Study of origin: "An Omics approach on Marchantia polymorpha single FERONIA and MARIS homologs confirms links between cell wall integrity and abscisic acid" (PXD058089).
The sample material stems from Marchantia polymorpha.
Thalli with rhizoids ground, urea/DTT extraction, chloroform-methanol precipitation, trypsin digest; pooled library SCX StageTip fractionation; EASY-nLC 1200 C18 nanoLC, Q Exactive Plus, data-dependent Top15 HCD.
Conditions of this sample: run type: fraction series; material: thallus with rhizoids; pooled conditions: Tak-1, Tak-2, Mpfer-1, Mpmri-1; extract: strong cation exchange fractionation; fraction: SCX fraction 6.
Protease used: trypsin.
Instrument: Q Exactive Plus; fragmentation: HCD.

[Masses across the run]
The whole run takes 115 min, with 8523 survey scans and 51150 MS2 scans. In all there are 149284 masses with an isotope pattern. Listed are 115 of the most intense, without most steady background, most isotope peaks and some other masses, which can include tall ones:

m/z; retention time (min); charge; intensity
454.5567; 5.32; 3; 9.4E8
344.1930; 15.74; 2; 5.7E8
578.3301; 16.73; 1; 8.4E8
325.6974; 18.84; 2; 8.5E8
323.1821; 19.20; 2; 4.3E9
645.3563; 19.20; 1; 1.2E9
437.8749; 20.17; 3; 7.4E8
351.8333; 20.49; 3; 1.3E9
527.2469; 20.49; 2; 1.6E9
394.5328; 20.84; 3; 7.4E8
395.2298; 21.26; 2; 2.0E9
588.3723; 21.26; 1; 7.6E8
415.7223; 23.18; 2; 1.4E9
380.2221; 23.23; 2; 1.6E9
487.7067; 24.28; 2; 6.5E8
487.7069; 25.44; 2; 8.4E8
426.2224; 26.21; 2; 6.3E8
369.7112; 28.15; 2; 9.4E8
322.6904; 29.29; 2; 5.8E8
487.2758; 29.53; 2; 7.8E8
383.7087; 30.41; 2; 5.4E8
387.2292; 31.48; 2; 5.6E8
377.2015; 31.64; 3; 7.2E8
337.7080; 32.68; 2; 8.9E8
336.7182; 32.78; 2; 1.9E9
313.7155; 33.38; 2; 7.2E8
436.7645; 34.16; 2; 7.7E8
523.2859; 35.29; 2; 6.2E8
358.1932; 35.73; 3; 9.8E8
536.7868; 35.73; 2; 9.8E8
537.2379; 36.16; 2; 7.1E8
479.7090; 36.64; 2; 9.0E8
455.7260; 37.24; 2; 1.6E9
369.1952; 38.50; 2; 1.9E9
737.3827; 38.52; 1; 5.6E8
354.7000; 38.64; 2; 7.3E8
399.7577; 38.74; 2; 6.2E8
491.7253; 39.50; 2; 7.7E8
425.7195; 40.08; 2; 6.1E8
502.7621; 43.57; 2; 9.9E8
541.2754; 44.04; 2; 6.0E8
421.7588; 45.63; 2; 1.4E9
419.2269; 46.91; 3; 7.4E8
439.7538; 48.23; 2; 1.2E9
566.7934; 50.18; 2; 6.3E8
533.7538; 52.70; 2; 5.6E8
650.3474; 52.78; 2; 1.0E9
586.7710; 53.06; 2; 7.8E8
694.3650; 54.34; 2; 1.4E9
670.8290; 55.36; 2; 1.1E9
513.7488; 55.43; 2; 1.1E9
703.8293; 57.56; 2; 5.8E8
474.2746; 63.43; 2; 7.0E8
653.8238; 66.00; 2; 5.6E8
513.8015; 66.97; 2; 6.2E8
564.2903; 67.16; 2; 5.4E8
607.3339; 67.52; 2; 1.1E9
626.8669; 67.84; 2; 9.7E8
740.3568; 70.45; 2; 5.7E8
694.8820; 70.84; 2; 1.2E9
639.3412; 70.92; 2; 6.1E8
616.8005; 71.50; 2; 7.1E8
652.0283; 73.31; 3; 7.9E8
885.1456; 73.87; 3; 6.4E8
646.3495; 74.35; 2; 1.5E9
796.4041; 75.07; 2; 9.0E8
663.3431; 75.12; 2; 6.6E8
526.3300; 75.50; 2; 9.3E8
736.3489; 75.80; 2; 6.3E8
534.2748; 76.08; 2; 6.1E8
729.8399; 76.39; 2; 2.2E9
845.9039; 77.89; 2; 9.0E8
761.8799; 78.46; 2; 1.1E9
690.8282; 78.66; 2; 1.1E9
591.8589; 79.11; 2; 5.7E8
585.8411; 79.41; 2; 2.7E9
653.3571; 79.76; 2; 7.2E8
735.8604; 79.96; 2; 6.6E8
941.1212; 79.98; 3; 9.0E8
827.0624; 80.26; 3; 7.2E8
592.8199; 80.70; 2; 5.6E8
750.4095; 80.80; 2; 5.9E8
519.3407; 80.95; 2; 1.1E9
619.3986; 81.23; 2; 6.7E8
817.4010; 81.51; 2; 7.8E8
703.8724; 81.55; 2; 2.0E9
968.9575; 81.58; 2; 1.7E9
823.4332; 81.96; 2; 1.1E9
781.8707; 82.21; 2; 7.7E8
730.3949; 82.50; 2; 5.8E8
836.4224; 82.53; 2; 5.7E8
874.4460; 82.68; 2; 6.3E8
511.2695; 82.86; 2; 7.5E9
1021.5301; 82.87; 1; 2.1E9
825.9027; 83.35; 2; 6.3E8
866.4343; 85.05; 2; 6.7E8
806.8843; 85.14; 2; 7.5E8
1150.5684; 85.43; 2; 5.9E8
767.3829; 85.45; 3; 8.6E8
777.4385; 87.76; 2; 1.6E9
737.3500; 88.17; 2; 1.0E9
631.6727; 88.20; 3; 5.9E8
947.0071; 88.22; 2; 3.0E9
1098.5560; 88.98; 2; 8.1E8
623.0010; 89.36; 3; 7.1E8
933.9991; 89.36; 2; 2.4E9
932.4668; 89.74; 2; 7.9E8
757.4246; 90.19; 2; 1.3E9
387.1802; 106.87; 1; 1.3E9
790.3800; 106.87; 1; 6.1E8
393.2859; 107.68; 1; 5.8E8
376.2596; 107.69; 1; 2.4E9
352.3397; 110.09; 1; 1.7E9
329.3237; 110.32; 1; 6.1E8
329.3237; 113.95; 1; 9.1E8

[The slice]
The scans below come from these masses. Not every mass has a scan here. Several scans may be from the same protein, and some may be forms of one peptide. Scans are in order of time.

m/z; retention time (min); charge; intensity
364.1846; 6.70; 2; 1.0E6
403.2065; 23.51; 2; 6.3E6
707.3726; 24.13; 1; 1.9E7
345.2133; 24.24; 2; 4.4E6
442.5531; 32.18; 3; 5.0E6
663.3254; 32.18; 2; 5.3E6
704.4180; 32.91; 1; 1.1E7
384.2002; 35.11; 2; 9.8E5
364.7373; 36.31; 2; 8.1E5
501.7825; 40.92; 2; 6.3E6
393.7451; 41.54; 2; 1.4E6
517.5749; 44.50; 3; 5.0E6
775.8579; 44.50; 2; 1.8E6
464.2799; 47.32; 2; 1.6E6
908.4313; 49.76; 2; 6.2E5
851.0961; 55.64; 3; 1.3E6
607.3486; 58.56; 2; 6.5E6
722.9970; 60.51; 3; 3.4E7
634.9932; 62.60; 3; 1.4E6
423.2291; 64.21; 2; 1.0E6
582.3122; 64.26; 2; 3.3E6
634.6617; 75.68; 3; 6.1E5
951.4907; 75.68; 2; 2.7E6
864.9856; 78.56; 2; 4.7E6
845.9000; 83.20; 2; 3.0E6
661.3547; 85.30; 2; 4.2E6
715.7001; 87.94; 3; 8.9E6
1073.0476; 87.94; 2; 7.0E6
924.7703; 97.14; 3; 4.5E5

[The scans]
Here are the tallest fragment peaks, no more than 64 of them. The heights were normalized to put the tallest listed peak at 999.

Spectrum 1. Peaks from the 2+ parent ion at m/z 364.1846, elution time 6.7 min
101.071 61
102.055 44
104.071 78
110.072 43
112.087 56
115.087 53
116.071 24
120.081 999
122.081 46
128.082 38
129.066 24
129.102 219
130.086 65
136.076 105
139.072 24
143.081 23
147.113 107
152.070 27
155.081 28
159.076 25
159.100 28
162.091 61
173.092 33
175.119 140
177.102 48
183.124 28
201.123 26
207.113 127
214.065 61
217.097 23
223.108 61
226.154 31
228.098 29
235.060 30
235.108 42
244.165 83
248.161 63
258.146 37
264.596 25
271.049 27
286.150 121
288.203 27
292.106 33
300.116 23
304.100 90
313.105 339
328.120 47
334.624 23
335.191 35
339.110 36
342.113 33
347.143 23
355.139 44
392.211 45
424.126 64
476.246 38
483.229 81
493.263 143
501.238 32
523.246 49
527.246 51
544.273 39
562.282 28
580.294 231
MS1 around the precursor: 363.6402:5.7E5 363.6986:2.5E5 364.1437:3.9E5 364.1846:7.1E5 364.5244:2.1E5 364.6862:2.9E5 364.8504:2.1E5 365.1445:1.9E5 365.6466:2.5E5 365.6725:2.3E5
Ions assigned: 147.113 y1+ +K; 248.161 y2+ +T; 335.191 y3+ +S; 392.211 y4+ +G; 493.263 y5+ +T; 580.294 y6+ +S; 235.108 b2+ +FS; 129.102 y1-H2O+; 130.086 y1-NH3+; 562.282 y6-H2O+; 217.097 b2-H2O+; 207.113 a2+; 159.076 int. TG; 120.081 imm F
Interpretation: FSTGSTK (99%)
Source protein: J domain-containing protein (Mp_3g07620, A0AAF6AYF3)

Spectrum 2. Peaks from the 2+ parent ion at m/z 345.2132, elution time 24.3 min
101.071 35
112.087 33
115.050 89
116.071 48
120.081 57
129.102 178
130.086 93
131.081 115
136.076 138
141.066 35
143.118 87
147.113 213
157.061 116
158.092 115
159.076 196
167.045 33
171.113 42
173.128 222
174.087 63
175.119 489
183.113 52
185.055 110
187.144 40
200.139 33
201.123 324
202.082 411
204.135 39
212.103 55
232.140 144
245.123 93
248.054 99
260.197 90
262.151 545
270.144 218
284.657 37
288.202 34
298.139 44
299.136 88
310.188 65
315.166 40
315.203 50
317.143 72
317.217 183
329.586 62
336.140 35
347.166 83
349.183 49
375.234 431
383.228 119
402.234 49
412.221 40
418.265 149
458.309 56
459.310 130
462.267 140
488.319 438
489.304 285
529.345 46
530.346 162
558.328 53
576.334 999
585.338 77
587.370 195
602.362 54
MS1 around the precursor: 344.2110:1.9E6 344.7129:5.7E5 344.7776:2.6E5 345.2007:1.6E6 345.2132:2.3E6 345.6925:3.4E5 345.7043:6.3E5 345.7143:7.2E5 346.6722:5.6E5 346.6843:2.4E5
Ions assigned: 147.113 y1+ +K; 260.197 y2+ +L; 317.217 y3+ +G; 418.265 y4+ +T; 489.304 y5+ +A; 576.334 y6+ +S; 201.123 b2+ +IS; 129.102 y1-H2O+; 130.086 y1-NH3+; 558.328 y6-H2O+; 183.113 b2-H2O+; 412.221 b5-H2O+; 173.128 a2+; 317.143 int. SATG
Interpretation: ISATGLK (99%)
Source protein: Helicase ATP-binding domain-containing protein (Mp_1g01200, A0AAF6AK87)

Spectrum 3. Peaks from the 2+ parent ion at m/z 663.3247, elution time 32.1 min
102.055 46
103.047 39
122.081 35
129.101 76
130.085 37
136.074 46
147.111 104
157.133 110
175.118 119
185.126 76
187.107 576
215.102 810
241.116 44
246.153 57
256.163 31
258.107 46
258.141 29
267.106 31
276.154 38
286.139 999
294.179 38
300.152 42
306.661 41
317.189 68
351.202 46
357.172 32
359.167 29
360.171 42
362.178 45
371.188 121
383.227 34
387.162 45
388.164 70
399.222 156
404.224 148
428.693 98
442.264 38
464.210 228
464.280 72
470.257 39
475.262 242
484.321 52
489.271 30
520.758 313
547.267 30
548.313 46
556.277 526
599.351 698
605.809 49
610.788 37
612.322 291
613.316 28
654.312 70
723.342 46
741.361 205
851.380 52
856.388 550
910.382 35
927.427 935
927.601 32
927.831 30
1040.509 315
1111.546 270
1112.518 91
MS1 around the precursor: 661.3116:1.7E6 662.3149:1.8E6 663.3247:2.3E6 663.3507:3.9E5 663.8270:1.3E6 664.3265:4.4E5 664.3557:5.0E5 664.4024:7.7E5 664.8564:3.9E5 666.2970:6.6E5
Ions assigned: 175.118 y1+ +R; 246.153 y2+ +A; 317.189 y3+ +A; 404.224 y4+ +S; 475.262 y5+ +A; 612.322 y6+ +H; 306.661 y6++; 741.361 y7+ +E; 371.188 y7++; 856.388 y8+ +D; 428.693 y8++; 927.427 y9+ +A; 464.210 y9++; 1040.509 y10+ +L; 520.758 y10++; 1111.546 y11+ +A; 556.277 y11++; 605.809 y12++ +V; 215.102 b2+ +DV; 286.139 b3+ +A; 399.222 b4+ +L; 470.257 b5+ +A; 851.380 b8+ +DEH; 723.342 y7-H2O+; 362.178 y7-H2O++; 547.267 y11-H2O++; 187.107 a2+; 258.141 a3+; 442.264 a5+; 654.312 prec-H2O++; 157.133 int. AL-CO; 185.126 int. AL; 256.163 int. ALA; 267.106 int. EH; 300.152 int. LAD; 102.055 imm E
Interpretation: DVALADEHASAAR (99%)
Source protein: V-SNARE coiled-coil homology domain-containing protein (AXG93_4776s1060, A0A176VS82)

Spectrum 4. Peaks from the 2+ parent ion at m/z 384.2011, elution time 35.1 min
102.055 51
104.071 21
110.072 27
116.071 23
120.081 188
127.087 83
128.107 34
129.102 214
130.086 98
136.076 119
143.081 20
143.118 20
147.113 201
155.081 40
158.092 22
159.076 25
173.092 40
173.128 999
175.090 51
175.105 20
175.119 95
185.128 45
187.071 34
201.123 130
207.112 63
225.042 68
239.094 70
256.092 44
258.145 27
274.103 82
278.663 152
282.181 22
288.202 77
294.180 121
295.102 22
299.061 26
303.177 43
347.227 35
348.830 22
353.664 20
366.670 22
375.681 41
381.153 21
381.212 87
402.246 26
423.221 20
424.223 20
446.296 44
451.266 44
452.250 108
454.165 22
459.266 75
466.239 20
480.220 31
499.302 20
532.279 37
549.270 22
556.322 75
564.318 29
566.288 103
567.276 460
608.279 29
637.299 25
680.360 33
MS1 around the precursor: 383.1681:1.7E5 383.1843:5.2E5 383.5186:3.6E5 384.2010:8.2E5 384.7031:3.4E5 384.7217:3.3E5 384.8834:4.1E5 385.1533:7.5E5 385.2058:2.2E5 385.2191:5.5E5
Ions assigned: 147.113 y1+ +K; 294.180 y2+ +F; 381.212 y3+ +S; 452.250 y4+ +A; 567.276 y5+ +D; 680.360 y6+ +L; 201.123 b2+ +SL; 129.102 y1-H2O+; 130.086 y1-NH3+; 549.270 y5-H2O+; 173.128 a2+; 159.076 int. AS; 187.071 int. DA; 256.092 int. DAS-H2O; 274.103 int. DAS; 120.081 imm F
Interpretation: SLDASFK (99%)
Source protein: Lipocalin/cytosolic fatty-acid binding domain-containing protein (AXG93_2817s1340, A0A176W2R7)

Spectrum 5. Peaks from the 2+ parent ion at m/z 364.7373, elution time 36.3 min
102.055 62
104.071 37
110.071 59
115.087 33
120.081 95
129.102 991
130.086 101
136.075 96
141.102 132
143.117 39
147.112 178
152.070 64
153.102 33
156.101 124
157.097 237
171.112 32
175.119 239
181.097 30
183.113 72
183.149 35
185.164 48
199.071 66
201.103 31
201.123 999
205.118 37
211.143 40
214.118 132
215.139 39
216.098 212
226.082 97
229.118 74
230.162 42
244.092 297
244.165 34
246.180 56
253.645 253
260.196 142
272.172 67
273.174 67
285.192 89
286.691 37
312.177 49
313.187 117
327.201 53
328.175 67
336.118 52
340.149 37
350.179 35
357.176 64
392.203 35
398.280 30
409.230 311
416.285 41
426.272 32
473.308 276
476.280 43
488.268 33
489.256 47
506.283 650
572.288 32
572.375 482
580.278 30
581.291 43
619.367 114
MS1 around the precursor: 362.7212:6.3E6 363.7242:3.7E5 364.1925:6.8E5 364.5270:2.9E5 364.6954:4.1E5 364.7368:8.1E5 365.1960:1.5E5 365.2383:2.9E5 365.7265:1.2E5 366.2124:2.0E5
Ions assigned: 147.112 y1+ +K; 260.196 y2+ +I; 416.285 y4+ +GV; 473.308 y5+ +G; 572.375 y6+ +V; 286.691 y6++; 157.097 b2+ +GV; 313.187 b4+ +VG; 130.086 y1-NH3+; 129.102 a2+; 285.192 a4+; 214.118 int. VGG; 327.201 int. GGVI
Interpretation: GVVGGVIK (95%)
Source protein: V-SNARE coiled-coil homology domain-containing protein (AXG93_4776s1060, A0A176VS82)

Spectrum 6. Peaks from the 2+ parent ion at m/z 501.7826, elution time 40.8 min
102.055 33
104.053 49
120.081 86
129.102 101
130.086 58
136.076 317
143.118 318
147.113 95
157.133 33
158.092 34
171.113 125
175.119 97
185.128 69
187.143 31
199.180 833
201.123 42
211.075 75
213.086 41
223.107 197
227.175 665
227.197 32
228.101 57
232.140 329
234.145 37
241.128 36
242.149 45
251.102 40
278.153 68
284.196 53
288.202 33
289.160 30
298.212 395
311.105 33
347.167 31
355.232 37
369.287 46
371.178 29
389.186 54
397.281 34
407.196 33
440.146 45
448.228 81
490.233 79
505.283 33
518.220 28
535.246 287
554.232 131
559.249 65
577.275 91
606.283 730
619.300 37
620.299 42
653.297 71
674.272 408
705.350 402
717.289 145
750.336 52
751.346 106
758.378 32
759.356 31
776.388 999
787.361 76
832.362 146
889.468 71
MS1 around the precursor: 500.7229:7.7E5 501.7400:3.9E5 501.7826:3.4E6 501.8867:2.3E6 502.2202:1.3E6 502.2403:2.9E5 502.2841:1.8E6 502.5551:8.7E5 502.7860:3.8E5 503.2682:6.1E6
Ions assigned: 175.119 y1+ +R; 232.140 y2+ +G; 347.167 y3+ +D; 535.246 y5+ +ST; 606.283 y6+ +A; 705.350 y7+ +V; 776.388 y8+ +A; 889.468 y9+ +L; 227.175 b2+ +LL; 298.212 b3+ +A; 397.281 b4+ +V; 158.092 y1-NH3+; 518.220 y5-NH3+; 758.378 y8-H2O+; 759.356 y8-NH3+; 199.180 a2+; 369.287 a4+; 143.118 int. AV-CO; 157.133 int. LA-CO; 171.113 int. AV; 185.128 int. LA; 242.149 int. AVA; 284.196 int. LAV; 355.232 int. LAVA
Interpretation: LLAVASTDGR (99%)
Source protein: V-SNARE coiled-coil homology domain-containing protein (AXG93_4776s1060, A0A176VS82)

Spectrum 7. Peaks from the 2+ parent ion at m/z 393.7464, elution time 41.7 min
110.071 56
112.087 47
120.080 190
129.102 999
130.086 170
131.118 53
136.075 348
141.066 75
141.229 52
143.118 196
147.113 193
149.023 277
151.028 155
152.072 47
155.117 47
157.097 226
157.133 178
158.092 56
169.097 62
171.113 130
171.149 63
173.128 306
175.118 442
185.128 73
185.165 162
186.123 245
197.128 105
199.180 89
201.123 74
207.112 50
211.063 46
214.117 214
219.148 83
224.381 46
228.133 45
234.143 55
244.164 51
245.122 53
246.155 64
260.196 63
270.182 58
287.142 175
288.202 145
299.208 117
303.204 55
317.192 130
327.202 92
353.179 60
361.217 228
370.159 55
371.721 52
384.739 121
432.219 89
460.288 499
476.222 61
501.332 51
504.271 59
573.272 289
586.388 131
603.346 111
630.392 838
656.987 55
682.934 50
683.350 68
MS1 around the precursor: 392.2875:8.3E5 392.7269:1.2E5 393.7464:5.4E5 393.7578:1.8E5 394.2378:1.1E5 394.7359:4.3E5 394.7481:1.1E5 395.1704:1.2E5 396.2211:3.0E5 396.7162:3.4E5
Ions assigned: 175.118 y1+ +R; 361.217 y3+ +VS; 460.288 y4+ +V; 630.392 y6+ +GL; 157.097 b2+ +GV; 214.117 b3+ +G; 327.202 b4+ +L; 158.092 y1-NH3+; 245.122 y2-NH3+; 129.102 a2+; 186.123 a3+; 299.208 a4+; 384.739 prec-H2O++; 143.118 int. GL-CO; 171.113 int. GL; 270.182 int. VGL; 112.087 imm R-NH3
Interpretation: GVGLVVSR (60%); something unlisted (40%)
Source protein: J domain-containing protein (Mp_3g07620, A0AAF6AYF3), if the peptide is right

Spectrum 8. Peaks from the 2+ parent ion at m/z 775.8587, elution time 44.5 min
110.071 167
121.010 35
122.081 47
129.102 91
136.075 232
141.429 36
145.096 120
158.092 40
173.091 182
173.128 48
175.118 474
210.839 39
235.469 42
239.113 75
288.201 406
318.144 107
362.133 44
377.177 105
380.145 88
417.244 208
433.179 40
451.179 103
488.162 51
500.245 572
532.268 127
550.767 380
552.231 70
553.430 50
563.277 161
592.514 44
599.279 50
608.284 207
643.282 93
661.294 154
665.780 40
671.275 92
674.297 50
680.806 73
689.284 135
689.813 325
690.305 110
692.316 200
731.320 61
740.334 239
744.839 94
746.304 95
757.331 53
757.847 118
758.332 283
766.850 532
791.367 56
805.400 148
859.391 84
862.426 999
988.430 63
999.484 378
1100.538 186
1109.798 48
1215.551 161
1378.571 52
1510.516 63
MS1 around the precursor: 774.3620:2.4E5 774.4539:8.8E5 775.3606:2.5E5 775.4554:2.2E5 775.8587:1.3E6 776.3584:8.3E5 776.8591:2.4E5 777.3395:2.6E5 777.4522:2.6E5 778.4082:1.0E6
Ions assigned: 175.118 y1+ +R; 377.177 y3+ +SD; 563.277 y5+ +SV; 692.316 y6+ +E; 805.400 y7+ +L; 862.426 y8+ +G; 999.484 y9+ +H; 500.245 y9++; 1100.538 y10+ +T; 550.767 y10++; 1215.551 y11+ +D; 608.284 y11++; 689.813 y12++ +Y; 740.334 y13++ +T; 173.091 b2+ +AT; 451.179 b4+ +YD; 552.231 b5+ +T; 689.284 b6+ +H; 746.304 b7+ +G; 859.391 b8+ +L; 988.430 b9+ +E; 158.092 y1-NH3+; 599.279 y11-H2O++; 680.806 y12-H2O++; 731.320 y13-H2O++; 318.144 b3-H2O+; 671.275 b6-H2O+; 145.096 a2+; 661.294 a6+; 766.850 prec-H2O++; 239.113 int. TH; 362.133 int. TYD-H2O; 380.145 int. TYD; 110.071 imm H; 136.075 imm Y
Interpretation: ATYDTHGLESVSDR (99%)
Source protein: J domain-containing protein (Mp_3g07620, A0AAF6AYF3)

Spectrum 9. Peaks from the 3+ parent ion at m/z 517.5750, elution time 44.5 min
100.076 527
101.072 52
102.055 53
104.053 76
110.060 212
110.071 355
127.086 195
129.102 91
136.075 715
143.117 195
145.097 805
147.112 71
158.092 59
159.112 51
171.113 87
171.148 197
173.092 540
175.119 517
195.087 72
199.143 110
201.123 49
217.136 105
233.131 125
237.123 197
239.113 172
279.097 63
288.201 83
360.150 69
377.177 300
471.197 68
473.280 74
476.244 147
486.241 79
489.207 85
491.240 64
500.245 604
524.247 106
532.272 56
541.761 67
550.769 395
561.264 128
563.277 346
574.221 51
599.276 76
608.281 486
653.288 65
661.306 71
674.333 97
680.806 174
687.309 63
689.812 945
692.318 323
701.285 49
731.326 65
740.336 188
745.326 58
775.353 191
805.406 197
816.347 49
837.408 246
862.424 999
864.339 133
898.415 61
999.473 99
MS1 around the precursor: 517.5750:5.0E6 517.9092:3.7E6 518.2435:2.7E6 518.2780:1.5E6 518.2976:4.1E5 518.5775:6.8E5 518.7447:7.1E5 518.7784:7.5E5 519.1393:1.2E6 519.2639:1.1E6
Same neutral mass as scan 8, at another charge and at about the same time. Recurring here: scan 8's y7+, y8+, y9+, y9++, y10++, y11++, y12++ and y13++.
Ions assigned: 175.119 y1+ +R; 377.177 y3+ +SD; 476.244 y4+ +V; 563.277 y5+ +S; 692.318 y6+ +E; 805.406 y7+ +L; 862.424 y8+ +G; 999.473 y9+ +H; 500.245 y9++; 550.769 y10++ +T; 608.281 y11++ +D; 689.812 y12++ +Y; 740.336 y13++ +T; 173.092 b2+ +AT; 158.092 y1-NH3+; 360.150 y3-NH3+; 491.240 y9-H2O++; 541.761 y10-H2O++; 599.276 y11-H2O++; 680.806 y12-H2O++; 731.326 y13-H2O++; 145.097 a2+; 143.117 int. GL-CO; 171.113 int. GL; 195.087 int. HG; 239.113 int. TH; 279.097 int. YD; 102.055 imm E; 110.071 imm H; 136.075 imm Y
Interpretation: ATYDTHGLESVSDR (99%)
Source protein: J domain-containing protein (Mp_3g07620, A0AAF6AYF3)

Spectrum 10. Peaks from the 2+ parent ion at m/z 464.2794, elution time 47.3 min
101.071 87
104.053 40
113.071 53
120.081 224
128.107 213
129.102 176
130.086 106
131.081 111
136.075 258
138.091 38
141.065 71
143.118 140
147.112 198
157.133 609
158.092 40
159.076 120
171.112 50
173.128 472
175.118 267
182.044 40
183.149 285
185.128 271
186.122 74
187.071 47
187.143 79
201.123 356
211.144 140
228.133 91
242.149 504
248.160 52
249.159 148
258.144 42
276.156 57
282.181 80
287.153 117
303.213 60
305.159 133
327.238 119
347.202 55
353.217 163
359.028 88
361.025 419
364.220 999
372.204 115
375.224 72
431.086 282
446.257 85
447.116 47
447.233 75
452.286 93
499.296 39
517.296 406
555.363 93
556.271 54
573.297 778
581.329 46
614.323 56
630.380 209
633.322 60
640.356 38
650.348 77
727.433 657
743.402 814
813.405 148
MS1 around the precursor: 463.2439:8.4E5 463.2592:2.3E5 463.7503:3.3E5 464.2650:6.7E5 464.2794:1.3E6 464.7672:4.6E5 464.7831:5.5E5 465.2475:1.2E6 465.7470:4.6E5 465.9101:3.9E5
Ions assigned: 147.112 y1+ +K; 276.156 y2+ +E; 375.224 y3+ +V; 446.257 y4+ +A; 517.296 y5+ +A; 630.380 y6+ +L; 727.433 y7+ +P; 364.220 y7++; 201.123 b2+ +VT; 129.102 y1-H2O+; 130.086 y1-NH3+; 258.144 y2-H2O+; 173.128 a2+; 282.181 int. PLA; 353.217 int. PLAA
Interpretation: VTPLAAVEK (99%)
Source protein: CHORD domain-containing protein (AXG93_4548s1210, A0A176W9T2)
Likely interfering peptide: AIGLPETAR (2+), giving 175.118 y1+; 185.128 b2+; 242.149 b3+; 347.202 y3+; 452.286 b5+; 573.297 y5+; 581.329 b6+; 743.402 y7+

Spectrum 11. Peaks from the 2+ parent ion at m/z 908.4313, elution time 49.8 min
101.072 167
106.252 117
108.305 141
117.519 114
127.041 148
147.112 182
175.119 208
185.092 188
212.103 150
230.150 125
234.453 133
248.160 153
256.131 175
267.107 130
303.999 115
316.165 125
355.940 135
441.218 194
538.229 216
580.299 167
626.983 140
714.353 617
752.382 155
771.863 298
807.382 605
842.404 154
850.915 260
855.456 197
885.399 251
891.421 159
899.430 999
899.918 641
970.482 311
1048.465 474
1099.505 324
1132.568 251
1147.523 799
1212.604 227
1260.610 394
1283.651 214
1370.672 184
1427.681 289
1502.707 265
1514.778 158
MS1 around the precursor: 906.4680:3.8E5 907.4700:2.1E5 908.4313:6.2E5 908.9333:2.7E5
Against scan 1, the neutral mass is about 1088.49 Da heavier. Shared peaks include scan 1's y1+, y2+ and y6+.
Ions assigned: 147.112 y1+ +K; 248.160 y2+ +T; 580.299 y6+; 855.456 y8+ +KF; 970.482 y9+ +D; 1099.505 y10+ +E; 1212.604 y11+ +L; 1283.651 y12+ +A; 1370.672 y13+ +S; 1427.681 y14+ +G; 714.353 y14++; 771.863 y15++ +D; 807.382 y16++ +A; 230.150 y2-H2O+; 185.092 b2-H2O+; 256.131 b3-H2O+; 899.430 prec-H2O++; 899.918 prec-NH3++
Interpretation: TTADGSALEDKFSTGSTK (99%)
Source protein: J domain-containing protein (Mp_3g07620, A0AAF6AYF3)
Likely interfering peptide: NPTNQIVYDETVHER (2+), giving 175.119 y1+; 212.103 b2+; 441.218 y3+; 885.399 y7+; 1048.465 y8+; 1260.610 y10+; 1502.707 y12+

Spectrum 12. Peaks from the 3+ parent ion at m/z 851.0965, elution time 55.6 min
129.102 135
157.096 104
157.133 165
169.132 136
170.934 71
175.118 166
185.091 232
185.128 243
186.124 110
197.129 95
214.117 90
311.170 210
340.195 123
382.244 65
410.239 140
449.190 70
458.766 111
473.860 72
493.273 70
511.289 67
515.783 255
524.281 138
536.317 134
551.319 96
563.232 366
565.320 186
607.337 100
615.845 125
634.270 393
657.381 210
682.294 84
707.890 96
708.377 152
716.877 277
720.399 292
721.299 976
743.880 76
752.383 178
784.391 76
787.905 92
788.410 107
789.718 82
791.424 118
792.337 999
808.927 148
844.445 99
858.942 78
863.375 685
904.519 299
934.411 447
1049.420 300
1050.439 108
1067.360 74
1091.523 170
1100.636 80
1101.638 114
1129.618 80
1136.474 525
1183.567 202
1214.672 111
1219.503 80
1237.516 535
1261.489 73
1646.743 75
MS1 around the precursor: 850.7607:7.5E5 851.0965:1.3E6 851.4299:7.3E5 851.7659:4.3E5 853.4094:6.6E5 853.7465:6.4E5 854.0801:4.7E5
Ions assigned: 175.118 y1+ +R; 449.190 y3+ +C(cam)N; 563.232 y4+ +N; 634.270 y5+ +A; 721.299 y6+ +S; 792.337 y7+ +A; 863.375 y8+ +A; 934.411 y9+ +A; 1049.420 y10+ +D; 1136.474 y11+ +S; 1237.516 y12+ +T; 1646.743 y16+; 1091.523 y21++; 1183.567 y23++ +PS; 185.128 b2+ +IA; 904.519 b9+; 1100.636 b11+ +PV; 1214.672 b12+ +N; 657.381 b13++ +V; 707.890 b14++ +T; 808.927 b16++ +SD; 844.445 b17++ +A; 1219.503 y12-H2O+; 788.410 b8-NH3+; 157.133 a2+; 157.096 int. PS-CO; 169.132 int. PV-CO; 185.091 int. PS; 186.124 int. VN-CO; 197.129 int. PV; 214.117 int. VN; 311.170 int. PVN; 340.195 int. PNK; 410.239 int. VPVN; 524.281 int. PSPNK; 536.317 int. PNKPV; 1101.638 b11+ M+1
Interpretation: IAPSPNKPVPVNVTSDAAASANC(cam)NR picked at isotope +1 (99%)
Source protein: CHORD domain-containing protein (AXG93_4548s1210, A0A176W9T2)

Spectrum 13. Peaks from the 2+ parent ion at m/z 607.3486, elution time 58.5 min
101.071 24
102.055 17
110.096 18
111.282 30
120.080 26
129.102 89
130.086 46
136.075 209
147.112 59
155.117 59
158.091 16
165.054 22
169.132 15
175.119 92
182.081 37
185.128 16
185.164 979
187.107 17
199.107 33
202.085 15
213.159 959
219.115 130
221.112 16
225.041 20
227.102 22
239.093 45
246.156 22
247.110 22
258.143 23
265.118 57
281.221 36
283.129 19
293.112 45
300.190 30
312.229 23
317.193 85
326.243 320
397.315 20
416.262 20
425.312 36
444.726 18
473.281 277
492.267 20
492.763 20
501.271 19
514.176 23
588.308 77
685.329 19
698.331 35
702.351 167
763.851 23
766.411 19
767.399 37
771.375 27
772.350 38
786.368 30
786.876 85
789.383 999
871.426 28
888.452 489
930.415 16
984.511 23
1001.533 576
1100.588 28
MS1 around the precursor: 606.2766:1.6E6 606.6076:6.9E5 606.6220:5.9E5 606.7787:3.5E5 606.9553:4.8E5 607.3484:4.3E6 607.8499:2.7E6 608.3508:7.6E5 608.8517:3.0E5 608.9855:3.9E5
Ions assigned: 175.119 y1+ +R; 246.156 y2+ +A; 317.193 y3+ +A; 416.262 y4+ +V; 473.281 y5+ +G; 588.308 y6+ +D; 702.351 y7+ +N; 789.383 y8+ +S; 888.452 y9+ +V; 444.726 y9++; 1001.533 y10+ +L; 501.271 y10++; 213.159 b2+ +LV; 326.243 b3+ +L; 425.312 b4+ +V; 158.091 y1-NH3+; 685.329 y7-NH3+; 771.375 y8-H2O+; 772.350 y8-NH3+; 871.426 y9-NH3+; 984.511 y10-NH3+; 492.267 y10-H2O++; 185.164 a2+; 397.315 a4+; 187.107 int. VS; 300.190 int. LVS; 312.229 int. VLV
Interpretation: LVLVSNDGVAAR (99%)
Source protein: V-SNARE coiled-coil homology domain-containing protein (AXG93_4776s1060, A0A176VS82)

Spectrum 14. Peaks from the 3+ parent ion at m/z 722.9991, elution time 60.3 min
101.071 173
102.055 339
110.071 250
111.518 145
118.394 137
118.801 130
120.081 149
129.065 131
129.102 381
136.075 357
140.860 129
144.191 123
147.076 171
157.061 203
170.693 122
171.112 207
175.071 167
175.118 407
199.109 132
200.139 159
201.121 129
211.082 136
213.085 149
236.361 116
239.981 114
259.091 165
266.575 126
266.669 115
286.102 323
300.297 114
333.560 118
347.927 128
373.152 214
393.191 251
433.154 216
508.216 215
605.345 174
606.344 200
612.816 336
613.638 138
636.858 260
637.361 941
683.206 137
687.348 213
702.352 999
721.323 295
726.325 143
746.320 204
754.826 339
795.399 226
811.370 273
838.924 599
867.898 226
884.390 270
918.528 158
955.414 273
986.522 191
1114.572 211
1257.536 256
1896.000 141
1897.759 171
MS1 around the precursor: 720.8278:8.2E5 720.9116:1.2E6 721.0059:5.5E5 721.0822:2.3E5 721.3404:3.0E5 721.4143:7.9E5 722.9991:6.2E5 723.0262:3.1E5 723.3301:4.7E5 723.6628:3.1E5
Ions assigned: 175.118 y1+ +R; 393.191 y3+ +SM; 508.216 y4+ +D; 721.323 y6+ +NV; 884.390 y7+ +Y; 955.414 y8+ +A; 1257.536 y11+ +SSQ; 726.325 y13++ +GH; 754.826 y14++ +G; 811.370 y15++ +I; 175.071 b2+ +SS; 433.154 b4+ +EE; 746.320 y14-NH3++; 157.061 b2-H2O+; 286.102 b3-H2O+; 147.076 a2+; 101.071 imm Q; 102.055 imm E; 110.071 imm H; 136.075 imm Y
Interpretation: SSEELIGGHSSQAYNVDSMR (99%)
Source protein: Glycosyl hydrolase family 13 catalytic domain-containing protein (Mp_3g09040, A0AAF6AYW5)

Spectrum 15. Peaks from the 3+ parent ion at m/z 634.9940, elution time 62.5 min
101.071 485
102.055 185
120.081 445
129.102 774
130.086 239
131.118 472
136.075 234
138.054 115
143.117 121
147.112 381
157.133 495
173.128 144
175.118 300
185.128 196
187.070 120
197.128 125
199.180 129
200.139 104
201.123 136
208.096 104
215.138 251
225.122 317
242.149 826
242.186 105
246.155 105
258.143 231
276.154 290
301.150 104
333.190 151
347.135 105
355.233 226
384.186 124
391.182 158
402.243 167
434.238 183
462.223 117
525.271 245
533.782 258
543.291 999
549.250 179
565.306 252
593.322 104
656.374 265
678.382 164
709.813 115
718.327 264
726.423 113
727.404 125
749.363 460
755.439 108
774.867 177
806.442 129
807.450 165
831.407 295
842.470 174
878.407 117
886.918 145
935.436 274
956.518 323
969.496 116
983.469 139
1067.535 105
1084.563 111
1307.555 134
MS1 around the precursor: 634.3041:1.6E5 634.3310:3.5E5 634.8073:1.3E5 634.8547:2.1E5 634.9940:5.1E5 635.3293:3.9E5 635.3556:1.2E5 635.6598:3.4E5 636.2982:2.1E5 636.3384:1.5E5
Ions assigned: 147.112 y1+ +K; 276.154 y2+ +E; 391.182 y3+ +D; 462.223 y4+ +A; 549.250 y5+ +S; 749.363 y7+ +LS; 878.407 y8+ +E; 935.436 y9+ +G; 1307.555 y12+ +DEQ; 718.327 y13++ +K; 774.867 y14++ +L; 831.407 y15++ +L; 242.149 b2+ +LQ; 355.233 b3+ +L; 129.102 y1-H2O+; 130.086 y1-NH3+; 258.143 y2-H2O+; 709.813 y13-NH3++; 886.918 y16-NH3++; 225.122 b2-NH3+; 101.071 imm Q; 102.055 imm E
Interpretation: LQLLKDEQGELSSADEK (99%)
Source protein: Helicase ATP-binding domain-containing protein (Mp_1g01200, A0AAF6AK87)

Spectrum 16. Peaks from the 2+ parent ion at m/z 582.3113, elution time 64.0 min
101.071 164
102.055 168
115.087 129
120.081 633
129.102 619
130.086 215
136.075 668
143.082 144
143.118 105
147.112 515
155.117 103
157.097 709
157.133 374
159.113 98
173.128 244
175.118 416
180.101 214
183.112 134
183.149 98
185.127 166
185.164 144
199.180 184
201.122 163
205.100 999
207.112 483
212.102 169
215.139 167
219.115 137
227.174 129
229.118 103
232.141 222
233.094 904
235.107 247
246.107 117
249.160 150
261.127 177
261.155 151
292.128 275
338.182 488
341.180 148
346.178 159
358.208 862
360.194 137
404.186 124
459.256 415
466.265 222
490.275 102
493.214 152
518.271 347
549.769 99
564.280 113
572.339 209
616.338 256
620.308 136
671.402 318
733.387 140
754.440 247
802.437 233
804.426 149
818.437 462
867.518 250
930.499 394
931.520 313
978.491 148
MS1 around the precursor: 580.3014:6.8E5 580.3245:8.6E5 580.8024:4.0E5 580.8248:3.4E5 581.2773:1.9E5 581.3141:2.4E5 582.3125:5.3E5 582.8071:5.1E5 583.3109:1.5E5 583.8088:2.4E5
Ions assigned: 147.112 y1+ +K; 261.155 y2+ +N; 358.208 y3+ +P; 459.256 y4+ +T; 572.339 y5+ +L; 671.402 y6+ +V; 818.437 y7+ +M(ox); 931.520 y8+ +I; 466.265 y8++; 233.094 b2+ +TM; 346.178 b3+ +I; 493.214 b4+ +M(ox); 129.102 y1-H2O+; 130.086 y1-NH3+; 341.180 y3-NH3+; 754.440 y7-CH4SO+; 205.100 a2+; 360.194 int. IM(ox)V
Interpretation: TMIM(ox)VLTPNK (99%)
Source protein: Translation initiation factor IF-3 (AXG93_3857s1270, A0A176W3B0)

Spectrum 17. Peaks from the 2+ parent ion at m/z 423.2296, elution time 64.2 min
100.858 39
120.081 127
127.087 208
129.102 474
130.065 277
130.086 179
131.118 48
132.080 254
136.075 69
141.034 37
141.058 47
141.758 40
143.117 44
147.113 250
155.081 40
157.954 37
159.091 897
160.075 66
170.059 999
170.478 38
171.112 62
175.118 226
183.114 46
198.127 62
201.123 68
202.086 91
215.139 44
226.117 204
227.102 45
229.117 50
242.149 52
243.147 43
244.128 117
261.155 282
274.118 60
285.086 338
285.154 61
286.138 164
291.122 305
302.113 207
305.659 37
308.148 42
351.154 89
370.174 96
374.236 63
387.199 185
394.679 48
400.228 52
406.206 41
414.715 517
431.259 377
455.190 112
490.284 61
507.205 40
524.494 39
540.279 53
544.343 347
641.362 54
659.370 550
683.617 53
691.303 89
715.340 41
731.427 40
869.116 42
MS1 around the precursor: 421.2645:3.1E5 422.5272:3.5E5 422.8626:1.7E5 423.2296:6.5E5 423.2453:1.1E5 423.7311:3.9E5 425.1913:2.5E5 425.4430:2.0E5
Ions assigned: 147.113 y1+ +K; 261.155 y2+ +N; 374.236 y3+ +L; 431.259 y4+ +G; 544.343 y5+ +I; 659.370 y6+ +D; 302.113 b2+ +WD; 129.102 y1-H2O+; 130.086 y1-NH3+; 244.128 y2-NH3+; 641.362 y6-H2O+; 274.118 a2+; 387.199 a3+; 414.715 prec-NH3++; 143.117 int. IG-CO; 171.112 int. IG; 201.123 int. DI-CO; 229.117 int. DI; 285.154 int. GLN; 286.138 int. DIG; 159.091 imm W
Interpretation: WDIGLNK (99%)
Source protein: Helicase ATP-binding domain-containing protein (Mp_1g01200, A0AAF6AK87)

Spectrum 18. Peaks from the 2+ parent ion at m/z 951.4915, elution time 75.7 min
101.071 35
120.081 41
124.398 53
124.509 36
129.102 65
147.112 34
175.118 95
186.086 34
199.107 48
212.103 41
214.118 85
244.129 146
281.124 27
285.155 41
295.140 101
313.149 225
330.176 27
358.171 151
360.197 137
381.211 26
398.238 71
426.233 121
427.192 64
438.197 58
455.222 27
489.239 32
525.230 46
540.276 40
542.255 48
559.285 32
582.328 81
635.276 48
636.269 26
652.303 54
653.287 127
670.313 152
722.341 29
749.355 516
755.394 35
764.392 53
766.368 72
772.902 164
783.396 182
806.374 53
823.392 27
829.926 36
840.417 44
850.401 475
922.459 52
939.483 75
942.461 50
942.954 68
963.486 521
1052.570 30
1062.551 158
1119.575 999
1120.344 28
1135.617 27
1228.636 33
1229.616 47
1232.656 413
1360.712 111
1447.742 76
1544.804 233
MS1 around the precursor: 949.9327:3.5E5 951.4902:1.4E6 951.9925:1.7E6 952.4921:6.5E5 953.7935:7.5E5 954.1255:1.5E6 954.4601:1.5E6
Ions assigned: 175.118 y1+ +R; 360.197 y3+ +GQ; 489.239 y4+ +E; 652.303 y5+ +Y; 749.355 y6+ +P; 850.401 y7+ +T; 963.486 y8+ +I; 1062.551 y9+ +V; 1119.575 y10+ +G; 1232.656 y11+ +I; 1360.712 y12+ +Q; 1447.742 y13+ +S; 1544.804 y14+ +P; 772.902 y14++; 829.926 y15++ +N; 244.129 b3+ +SGV; 358.171 b4+ +N; 455.222 b5+ +P; 542.255 b6+ +S; 670.313 b7+ +Q; 783.396 b8+ +I; 840.417 b9+ +G; 939.483 b10+ +V; 1052.570 b11+ +I; 635.276 y5-NH3+; 764.392 y14-NH3++; 438.197 b5-NH3+; 525.230 b6-NH3+; 653.287 b7-NH3+; 766.368 b8-NH3+; 823.392 b9-NH3+; 922.459 b10-NH3+; 330.176 a4+; 186.086 int. GQ; 199.107 int. TP; 212.103 int. NP; 214.118 int. VN; 295.140 int. PSQ-H2O; 313.149 int. PSQ; 398.238 int. QIGV; 426.233 int. PSQI; 427.192 int. NPSQ; 101.071 imm Q
Interpretation: SGVNPSQIGVITPYEGQR (99%)
Source protein: Helicase ATP-binding domain-containing protein (Mp_1g01200, A0AAF6AK87)

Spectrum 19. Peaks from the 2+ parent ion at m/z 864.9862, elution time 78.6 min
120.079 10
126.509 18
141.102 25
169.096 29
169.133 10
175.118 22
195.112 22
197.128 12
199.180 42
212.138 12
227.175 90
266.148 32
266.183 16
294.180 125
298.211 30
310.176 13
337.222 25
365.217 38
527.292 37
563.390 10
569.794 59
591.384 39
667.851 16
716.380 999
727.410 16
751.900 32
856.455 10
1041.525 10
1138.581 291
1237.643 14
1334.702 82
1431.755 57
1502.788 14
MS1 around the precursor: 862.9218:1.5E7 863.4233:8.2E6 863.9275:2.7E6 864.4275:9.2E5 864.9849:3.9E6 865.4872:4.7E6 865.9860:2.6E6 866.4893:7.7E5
Ions assigned: 175.118 y1+ +R; 527.292 y5+; 727.410 y7+ +SL; 856.455 y8+ +E; 1041.525 y10+ +GQ; 1138.581 y11+ +P; 569.794 y11++; 1237.643 y12+ +V; 1334.702 y13+ +P; 667.851 y13++; 1431.755 y14+ +P; 716.380 y14++; 1502.788 y15+ +A; 751.900 y15++; 227.175 b2+ +LL; 298.211 b3+ +A; 591.384 b6+ +PPV; 199.180 a2+; 563.390 a6+; 141.102 int. AP-CO; 169.096 int. AP; 169.133 int. PV-CO; 195.112 int. PP; 197.128 int. PV; 266.148 int. APP; 294.180 int. PPV; 365.217 int. APPV
Interpretation: LLAPPVPGQESLPSPAR (99%)
Source protein: Glycosyl hydrolase family 13 catalytic domain-containing protein (Mp_3g09040, A0AAF6AYW5)

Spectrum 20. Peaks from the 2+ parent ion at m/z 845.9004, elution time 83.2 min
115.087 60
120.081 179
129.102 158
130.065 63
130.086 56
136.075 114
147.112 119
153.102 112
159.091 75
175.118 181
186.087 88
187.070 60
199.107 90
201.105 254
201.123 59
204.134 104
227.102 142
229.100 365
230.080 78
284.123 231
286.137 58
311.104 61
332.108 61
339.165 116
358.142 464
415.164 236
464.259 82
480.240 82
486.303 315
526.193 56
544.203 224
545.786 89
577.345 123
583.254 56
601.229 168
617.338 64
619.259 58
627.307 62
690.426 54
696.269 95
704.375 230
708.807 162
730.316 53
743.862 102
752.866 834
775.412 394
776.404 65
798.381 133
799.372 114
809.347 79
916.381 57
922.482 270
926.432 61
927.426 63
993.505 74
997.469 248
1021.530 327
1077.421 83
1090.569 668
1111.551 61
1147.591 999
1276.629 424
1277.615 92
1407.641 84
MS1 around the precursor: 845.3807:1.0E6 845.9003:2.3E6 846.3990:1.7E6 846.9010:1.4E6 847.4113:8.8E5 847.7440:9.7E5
Ions assigned: 175.118 y1+ +R; 486.303 y4+ +PTL; 617.338 y5+ +M; 704.375 y6+ +S; 775.412 y7+ +A; 922.482 y8+ +F; 993.505 y9+ +A; 1090.569 y10+ +P; 545.786 y10++; 1147.591 y11+ +G; 1276.629 y12+ +E; 752.866 y14++ +PM; 187.070 b2+ +AD; 284.123 b3+ +P; 415.164 b4+ +M; 544.203 b5+ +E; 601.229 b6+ +G; 916.381 b9+ +PAF; 743.862 y14-H2O++; 526.193 b5-H2O+; 199.107 int. PT; 201.105 int. PM-CO; 229.100 int. PM; 358.142 int. PME; 583.254 int. PMEGPA; 120.081 imm F
Interpretation: ADPMEGPAFASMPTLR (99%)
Source protein: J domain-containing protein (Mp_3g07620, A0AAF6AYF3)
Likely interfering peptide: YM(ox)NEAALGDANADAIAQGNFFEGK (3+), giving 147.112 y1+; 204.134 y2+; 311.104 b2+; 480.240 y4+; 696.269 b6+; 798.381 y7+; 809.347 b7+; 926.432 y8+; 997.469 y9+

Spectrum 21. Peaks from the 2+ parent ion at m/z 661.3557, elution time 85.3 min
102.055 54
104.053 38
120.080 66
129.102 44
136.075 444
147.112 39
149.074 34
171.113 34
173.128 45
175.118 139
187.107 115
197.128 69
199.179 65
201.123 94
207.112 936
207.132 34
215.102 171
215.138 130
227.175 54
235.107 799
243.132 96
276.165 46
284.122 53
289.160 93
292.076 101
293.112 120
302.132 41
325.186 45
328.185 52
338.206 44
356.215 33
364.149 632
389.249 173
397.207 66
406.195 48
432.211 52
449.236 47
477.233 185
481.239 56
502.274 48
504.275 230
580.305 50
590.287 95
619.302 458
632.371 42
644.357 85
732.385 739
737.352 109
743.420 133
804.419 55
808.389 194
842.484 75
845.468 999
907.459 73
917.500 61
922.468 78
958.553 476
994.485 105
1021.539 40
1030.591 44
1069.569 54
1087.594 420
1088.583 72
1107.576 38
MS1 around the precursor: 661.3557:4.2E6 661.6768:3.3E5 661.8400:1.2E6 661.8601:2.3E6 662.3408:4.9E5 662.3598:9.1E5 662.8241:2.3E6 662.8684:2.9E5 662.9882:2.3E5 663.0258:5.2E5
Ions assigned: 175.118 y1+ +R; 276.165 y2+ +T; 389.249 y3+ +L; 504.275 y4+ +D; 619.302 y5+ +D; 732.385 y6+ +I; 845.468 y7+ +L; 958.553 y8+ +I; 1087.594 y9+ +E; 235.107 b2+ +AY; 364.149 b3+ +E; 477.233 b4+ +I; 207.112 a2+; 449.236 a4+; 197.128 int. LT-H2O; 199.179 int. IL-CO; 215.138 int. LT; 227.175 int. IL; 243.132 int. EI; 293.112 int. YE; 338.206 int. EIL-H2O; 356.215 int. EIL; 406.195 int. YEI; 102.055 imm E; 136.075 imm Y
Interpretation: AYEILIDDLTR (99%)
Source protein: J domain-containing protein (Mp_3g07620, A0AAF6AYF3)

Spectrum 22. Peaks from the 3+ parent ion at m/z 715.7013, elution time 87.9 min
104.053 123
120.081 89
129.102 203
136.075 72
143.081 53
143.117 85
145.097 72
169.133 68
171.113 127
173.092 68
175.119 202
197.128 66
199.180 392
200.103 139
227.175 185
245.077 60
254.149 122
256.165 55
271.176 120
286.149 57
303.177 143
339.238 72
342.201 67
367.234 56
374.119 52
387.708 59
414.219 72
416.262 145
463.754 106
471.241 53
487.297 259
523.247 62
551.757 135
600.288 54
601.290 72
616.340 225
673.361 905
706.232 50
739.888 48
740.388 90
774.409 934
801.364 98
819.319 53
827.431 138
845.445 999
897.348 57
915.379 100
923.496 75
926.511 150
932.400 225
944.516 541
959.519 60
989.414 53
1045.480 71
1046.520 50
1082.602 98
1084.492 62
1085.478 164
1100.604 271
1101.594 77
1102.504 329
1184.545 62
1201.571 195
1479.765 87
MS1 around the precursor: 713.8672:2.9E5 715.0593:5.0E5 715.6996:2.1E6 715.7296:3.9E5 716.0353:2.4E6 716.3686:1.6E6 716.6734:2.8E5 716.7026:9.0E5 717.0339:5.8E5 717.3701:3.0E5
Ions assigned: 175.119 y1+ +R; 303.177 y2+ +Q; 416.262 y3+ +L; 487.297 y4+ +A; 616.340 y5+ +E; 673.361 y6+ +G; 774.409 y7+ +T; 387.708 y7++; 845.445 y8+ +A; 944.516 y9+ +V; 1100.604 y11+ +GV; 227.175 b2+ +LL; 342.201 b3+ +D; 471.241 b4+ +E; 600.288 b5+ +E; 801.364 b7+ +SN; 932.400 b8+ +M; 1045.480 b9+ +L; 1102.504 b10+ +G; 1201.571 b11+ +V; 286.149 y2-NH3+; 827.431 y8-H2O+; 414.219 y8-H2O++; 926.511 y9-H2O+; 463.754 y9-H2O++; 1082.602 y11-H2O+; 915.379 b8-NH3+; 1084.492 b10-H2O+; 1085.478 b10-NH3+; 1184.545 b11-NH3+; 199.180 a2+; 143.117 int. LG-CO; 145.097 int. AT-CO; 171.113 int. LG; 173.092 int. AT; 245.077 int. DE; 256.165 int. GVV; 374.119 int. DEE; 104.053 imm M
Interpretation: LLDEESNMLGVVATGEALQR (99%)
Source protein: Translation initiation factor IF-3 (AXG93_3857s1270, A0A176W3B0)

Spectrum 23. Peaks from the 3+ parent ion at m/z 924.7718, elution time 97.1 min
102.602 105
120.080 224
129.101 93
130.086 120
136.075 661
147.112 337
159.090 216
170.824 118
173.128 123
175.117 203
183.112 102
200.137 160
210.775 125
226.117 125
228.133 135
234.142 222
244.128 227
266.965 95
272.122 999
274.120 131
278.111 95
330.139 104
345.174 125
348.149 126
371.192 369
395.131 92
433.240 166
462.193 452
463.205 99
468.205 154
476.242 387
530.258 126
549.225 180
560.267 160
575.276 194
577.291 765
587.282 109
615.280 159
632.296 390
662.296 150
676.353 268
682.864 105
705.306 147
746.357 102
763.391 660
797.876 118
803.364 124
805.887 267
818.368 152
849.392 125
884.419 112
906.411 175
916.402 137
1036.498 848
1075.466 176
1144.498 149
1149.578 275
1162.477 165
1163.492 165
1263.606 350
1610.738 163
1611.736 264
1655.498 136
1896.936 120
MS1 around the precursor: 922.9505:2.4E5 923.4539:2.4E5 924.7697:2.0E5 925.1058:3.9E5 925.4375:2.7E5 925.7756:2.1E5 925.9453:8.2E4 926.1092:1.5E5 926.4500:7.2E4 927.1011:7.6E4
Ions assigned: 147.112 y1+ +K; 234.142 y2+ +S; 476.242 y4+ +NQ; 577.291 y5+ +T; 676.353 y6+ +V; 763.391 y7+ +S; 1036.498 y9+ +LC(cam); 1149.578 y10+ +L; 1263.606 y11+ +N; 1610.738 y14+ +PSY; 805.887 y14++; 849.392 y15++ +S; 272.122 b3+ +DGV; 371.192 b4+ +V; 632.296 b6+ +NF; 818.368 b7+ +W; 1075.466 b10+ +DAA; 129.101 y1-H2O+; 130.086 y1-NH3+; 345.174 y3-NH3+; 560.267 y5-NH3+; 746.357 y7-NH3+; 468.205 b5-NH3+; 615.280 b6-NH3+; 1144.498 b11-H2O+; 244.128 a3+; 200.137 int. NL-CO; 228.133 int. NL; 274.120 int. LC(cam); 278.111 int. YN; 330.139 int. NQS; 348.149 int. PSY; 462.193 int. PSYN; 575.276 int. PSYNL; 120.080 imm F; 136.075 imm Y; 159.090 imm W; 1611.736 y14+ M+1
Interpretation: DGVVNFWDAASPSYNLLC(cam)SVTNQSK (99%)
Source protein: V-SNARE coiled-coil homology domain-containing protein (AXG93_4776s1060, A0A176VS82)

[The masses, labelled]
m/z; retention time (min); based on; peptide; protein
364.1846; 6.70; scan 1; FSTGSTK; J domain-containing protein (A0AAF6AYF3)
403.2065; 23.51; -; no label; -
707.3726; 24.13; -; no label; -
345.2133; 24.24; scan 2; ISATGLK; Helicase ATP-binding domain-containing protein (A0AAF6AK87)
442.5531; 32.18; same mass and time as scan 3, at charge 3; DVALADEHASAAR; V-SNARE coiled-coil homology domain-containing protein (A0A176VS82)
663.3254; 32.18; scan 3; DVALADEHASAAR; V-SNARE coiled-coil homology domain-containing protein (A0A176VS82)
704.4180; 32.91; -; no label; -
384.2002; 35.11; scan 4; SLDASFK; Lipocalin/cytosolic fatty-acid binding domain-containing protein (A0A176W2R7)
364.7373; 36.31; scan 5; GVVGGVIK; V-SNARE coiled-coil homology domain-containing protein (A0A176VS82)
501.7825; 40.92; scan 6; LLAVASTDGR; V-SNARE coiled-coil homology domain-containing protein (A0A176VS82)
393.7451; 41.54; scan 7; GVGLVVSR (uncertain); J domain-containing protein (A0AAF6AYF3), if the peptide is right
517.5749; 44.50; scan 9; ATYDTHGLESVSDR; J domain-containing protein (A0AAF6AYF3)
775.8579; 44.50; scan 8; ATYDTHGLESVSDR; J domain-containing protein (A0AAF6AYF3)
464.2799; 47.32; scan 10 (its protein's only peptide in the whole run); VTPLAAVEK; CHORD domain-containing protein (A0A176W9T2) (rests on one peptide)
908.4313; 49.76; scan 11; TTADGSALEDKFSTGSTK; J domain-containing protein (A0AAF6AYF3)
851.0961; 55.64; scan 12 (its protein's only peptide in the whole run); IAPSPNKPVPVNVTSDAAASANC(cam)NR picked at isotope +1; CHORD domain-containing protein (A0A176W9T2) (rests on one peptide)
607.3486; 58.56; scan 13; LVLVSNDGVAAR; V-SNARE coiled-coil homology domain-containing protein (A0A176VS82)
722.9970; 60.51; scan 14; SSEELIGGHSSQAYNVDSMR; Glycosyl hydrolase family 13 catalytic domain-containing protein (A0AAF6AYW5)
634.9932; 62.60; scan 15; LQLLKDEQGELSSADEK; Helicase ATP-binding domain-containing protein (A0AAF6AK87)
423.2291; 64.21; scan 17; WDIGLNK; Helicase ATP-binding domain-containing protein (A0AAF6AK87)
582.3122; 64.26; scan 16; TMIM(ox)VLTPNK; Translation initiation factor IF-3 (A0A176W3B0)
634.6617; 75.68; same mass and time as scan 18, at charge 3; SGVNPSQIGVITPYEGQR; Helicase ATP-binding domain-containing protein (A0AAF6AK87)
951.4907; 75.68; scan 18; SGVNPSQIGVITPYEGQR; Helicase ATP-binding domain-containing protein (A0AAF6AK87)
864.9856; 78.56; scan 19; LLAPPVPGQESLPSPAR; Glycosyl hydrolase family 13 catalytic domain-containing protein (A0AAF6AYW5)
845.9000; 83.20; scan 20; ADPMEGPAFASMPTLR; J domain-containing protein (A0AAF6AYF3)
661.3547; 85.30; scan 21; AYEILIDDLTR; J domain-containing protein (A0AAF6AYF3)
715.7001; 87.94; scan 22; LLDEESNMLGVVATGEALQR; Translation initiation factor IF-3 (A0A176W3B0)
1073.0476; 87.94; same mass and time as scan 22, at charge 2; LLDEESNMLGVVATGEALQR; Translation initiation factor IF-3 (A0A176W3B0)
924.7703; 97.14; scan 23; DGVVNFWDAASPSYNLLC(cam)SVTNQSK; V-SNARE coiled-coil homology domain-containing protein (A0A176VS82)

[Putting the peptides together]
- Scans 1, 8, 9, 11, 20 and 21: 5 peptides of J domain-containing protein (Mp_3g07620, A0AAF6AYF3). These scans cover residues 74-98, 134-151 and 221-236 of its 270 residues. Scan 7 may belong here too.
- Scans 2, 15, 17 and 18: 4 peptides of Helicase ATP-binding domain-containing protein (Mp_1g01200, A0AAF6AK87). These scans cover residues 338-344, 538-544, 583-599 and 789-806 of its 1266 residues.
- Scans 3, 5, 6, 13 and 23: 5 peptides of V-SNARE coiled-coil homology domain-containing protein (AXG93_4776s1060, A0A176VS82). These scans cover residues 52-61, 457-468, 522-546, 929-941 and 959-966 of its 1144 residues.
- Scans 10 and 12: 2 peptides of CHORD domain-containing protein (AXG93_4548s1210, A0A176W9T2). These scans cover residues 76-100 and 125-133 of its 218 residues.
- Scans 14 and 19: 2 peptides of Glycosyl hydrolase family 13 catalytic domain-containing protein (Mp_3g09040, A0AAF6AYW5). These scans cover residues 86-105 and 390-406 of its 975 residues.
- Scans 16 and 22: 2 peptides of Translation initiation factor IF-3 (AXG93_3857s1270, A0A176W3B0). These scans cover residues 124-143 and 268-277 of its 318 residues.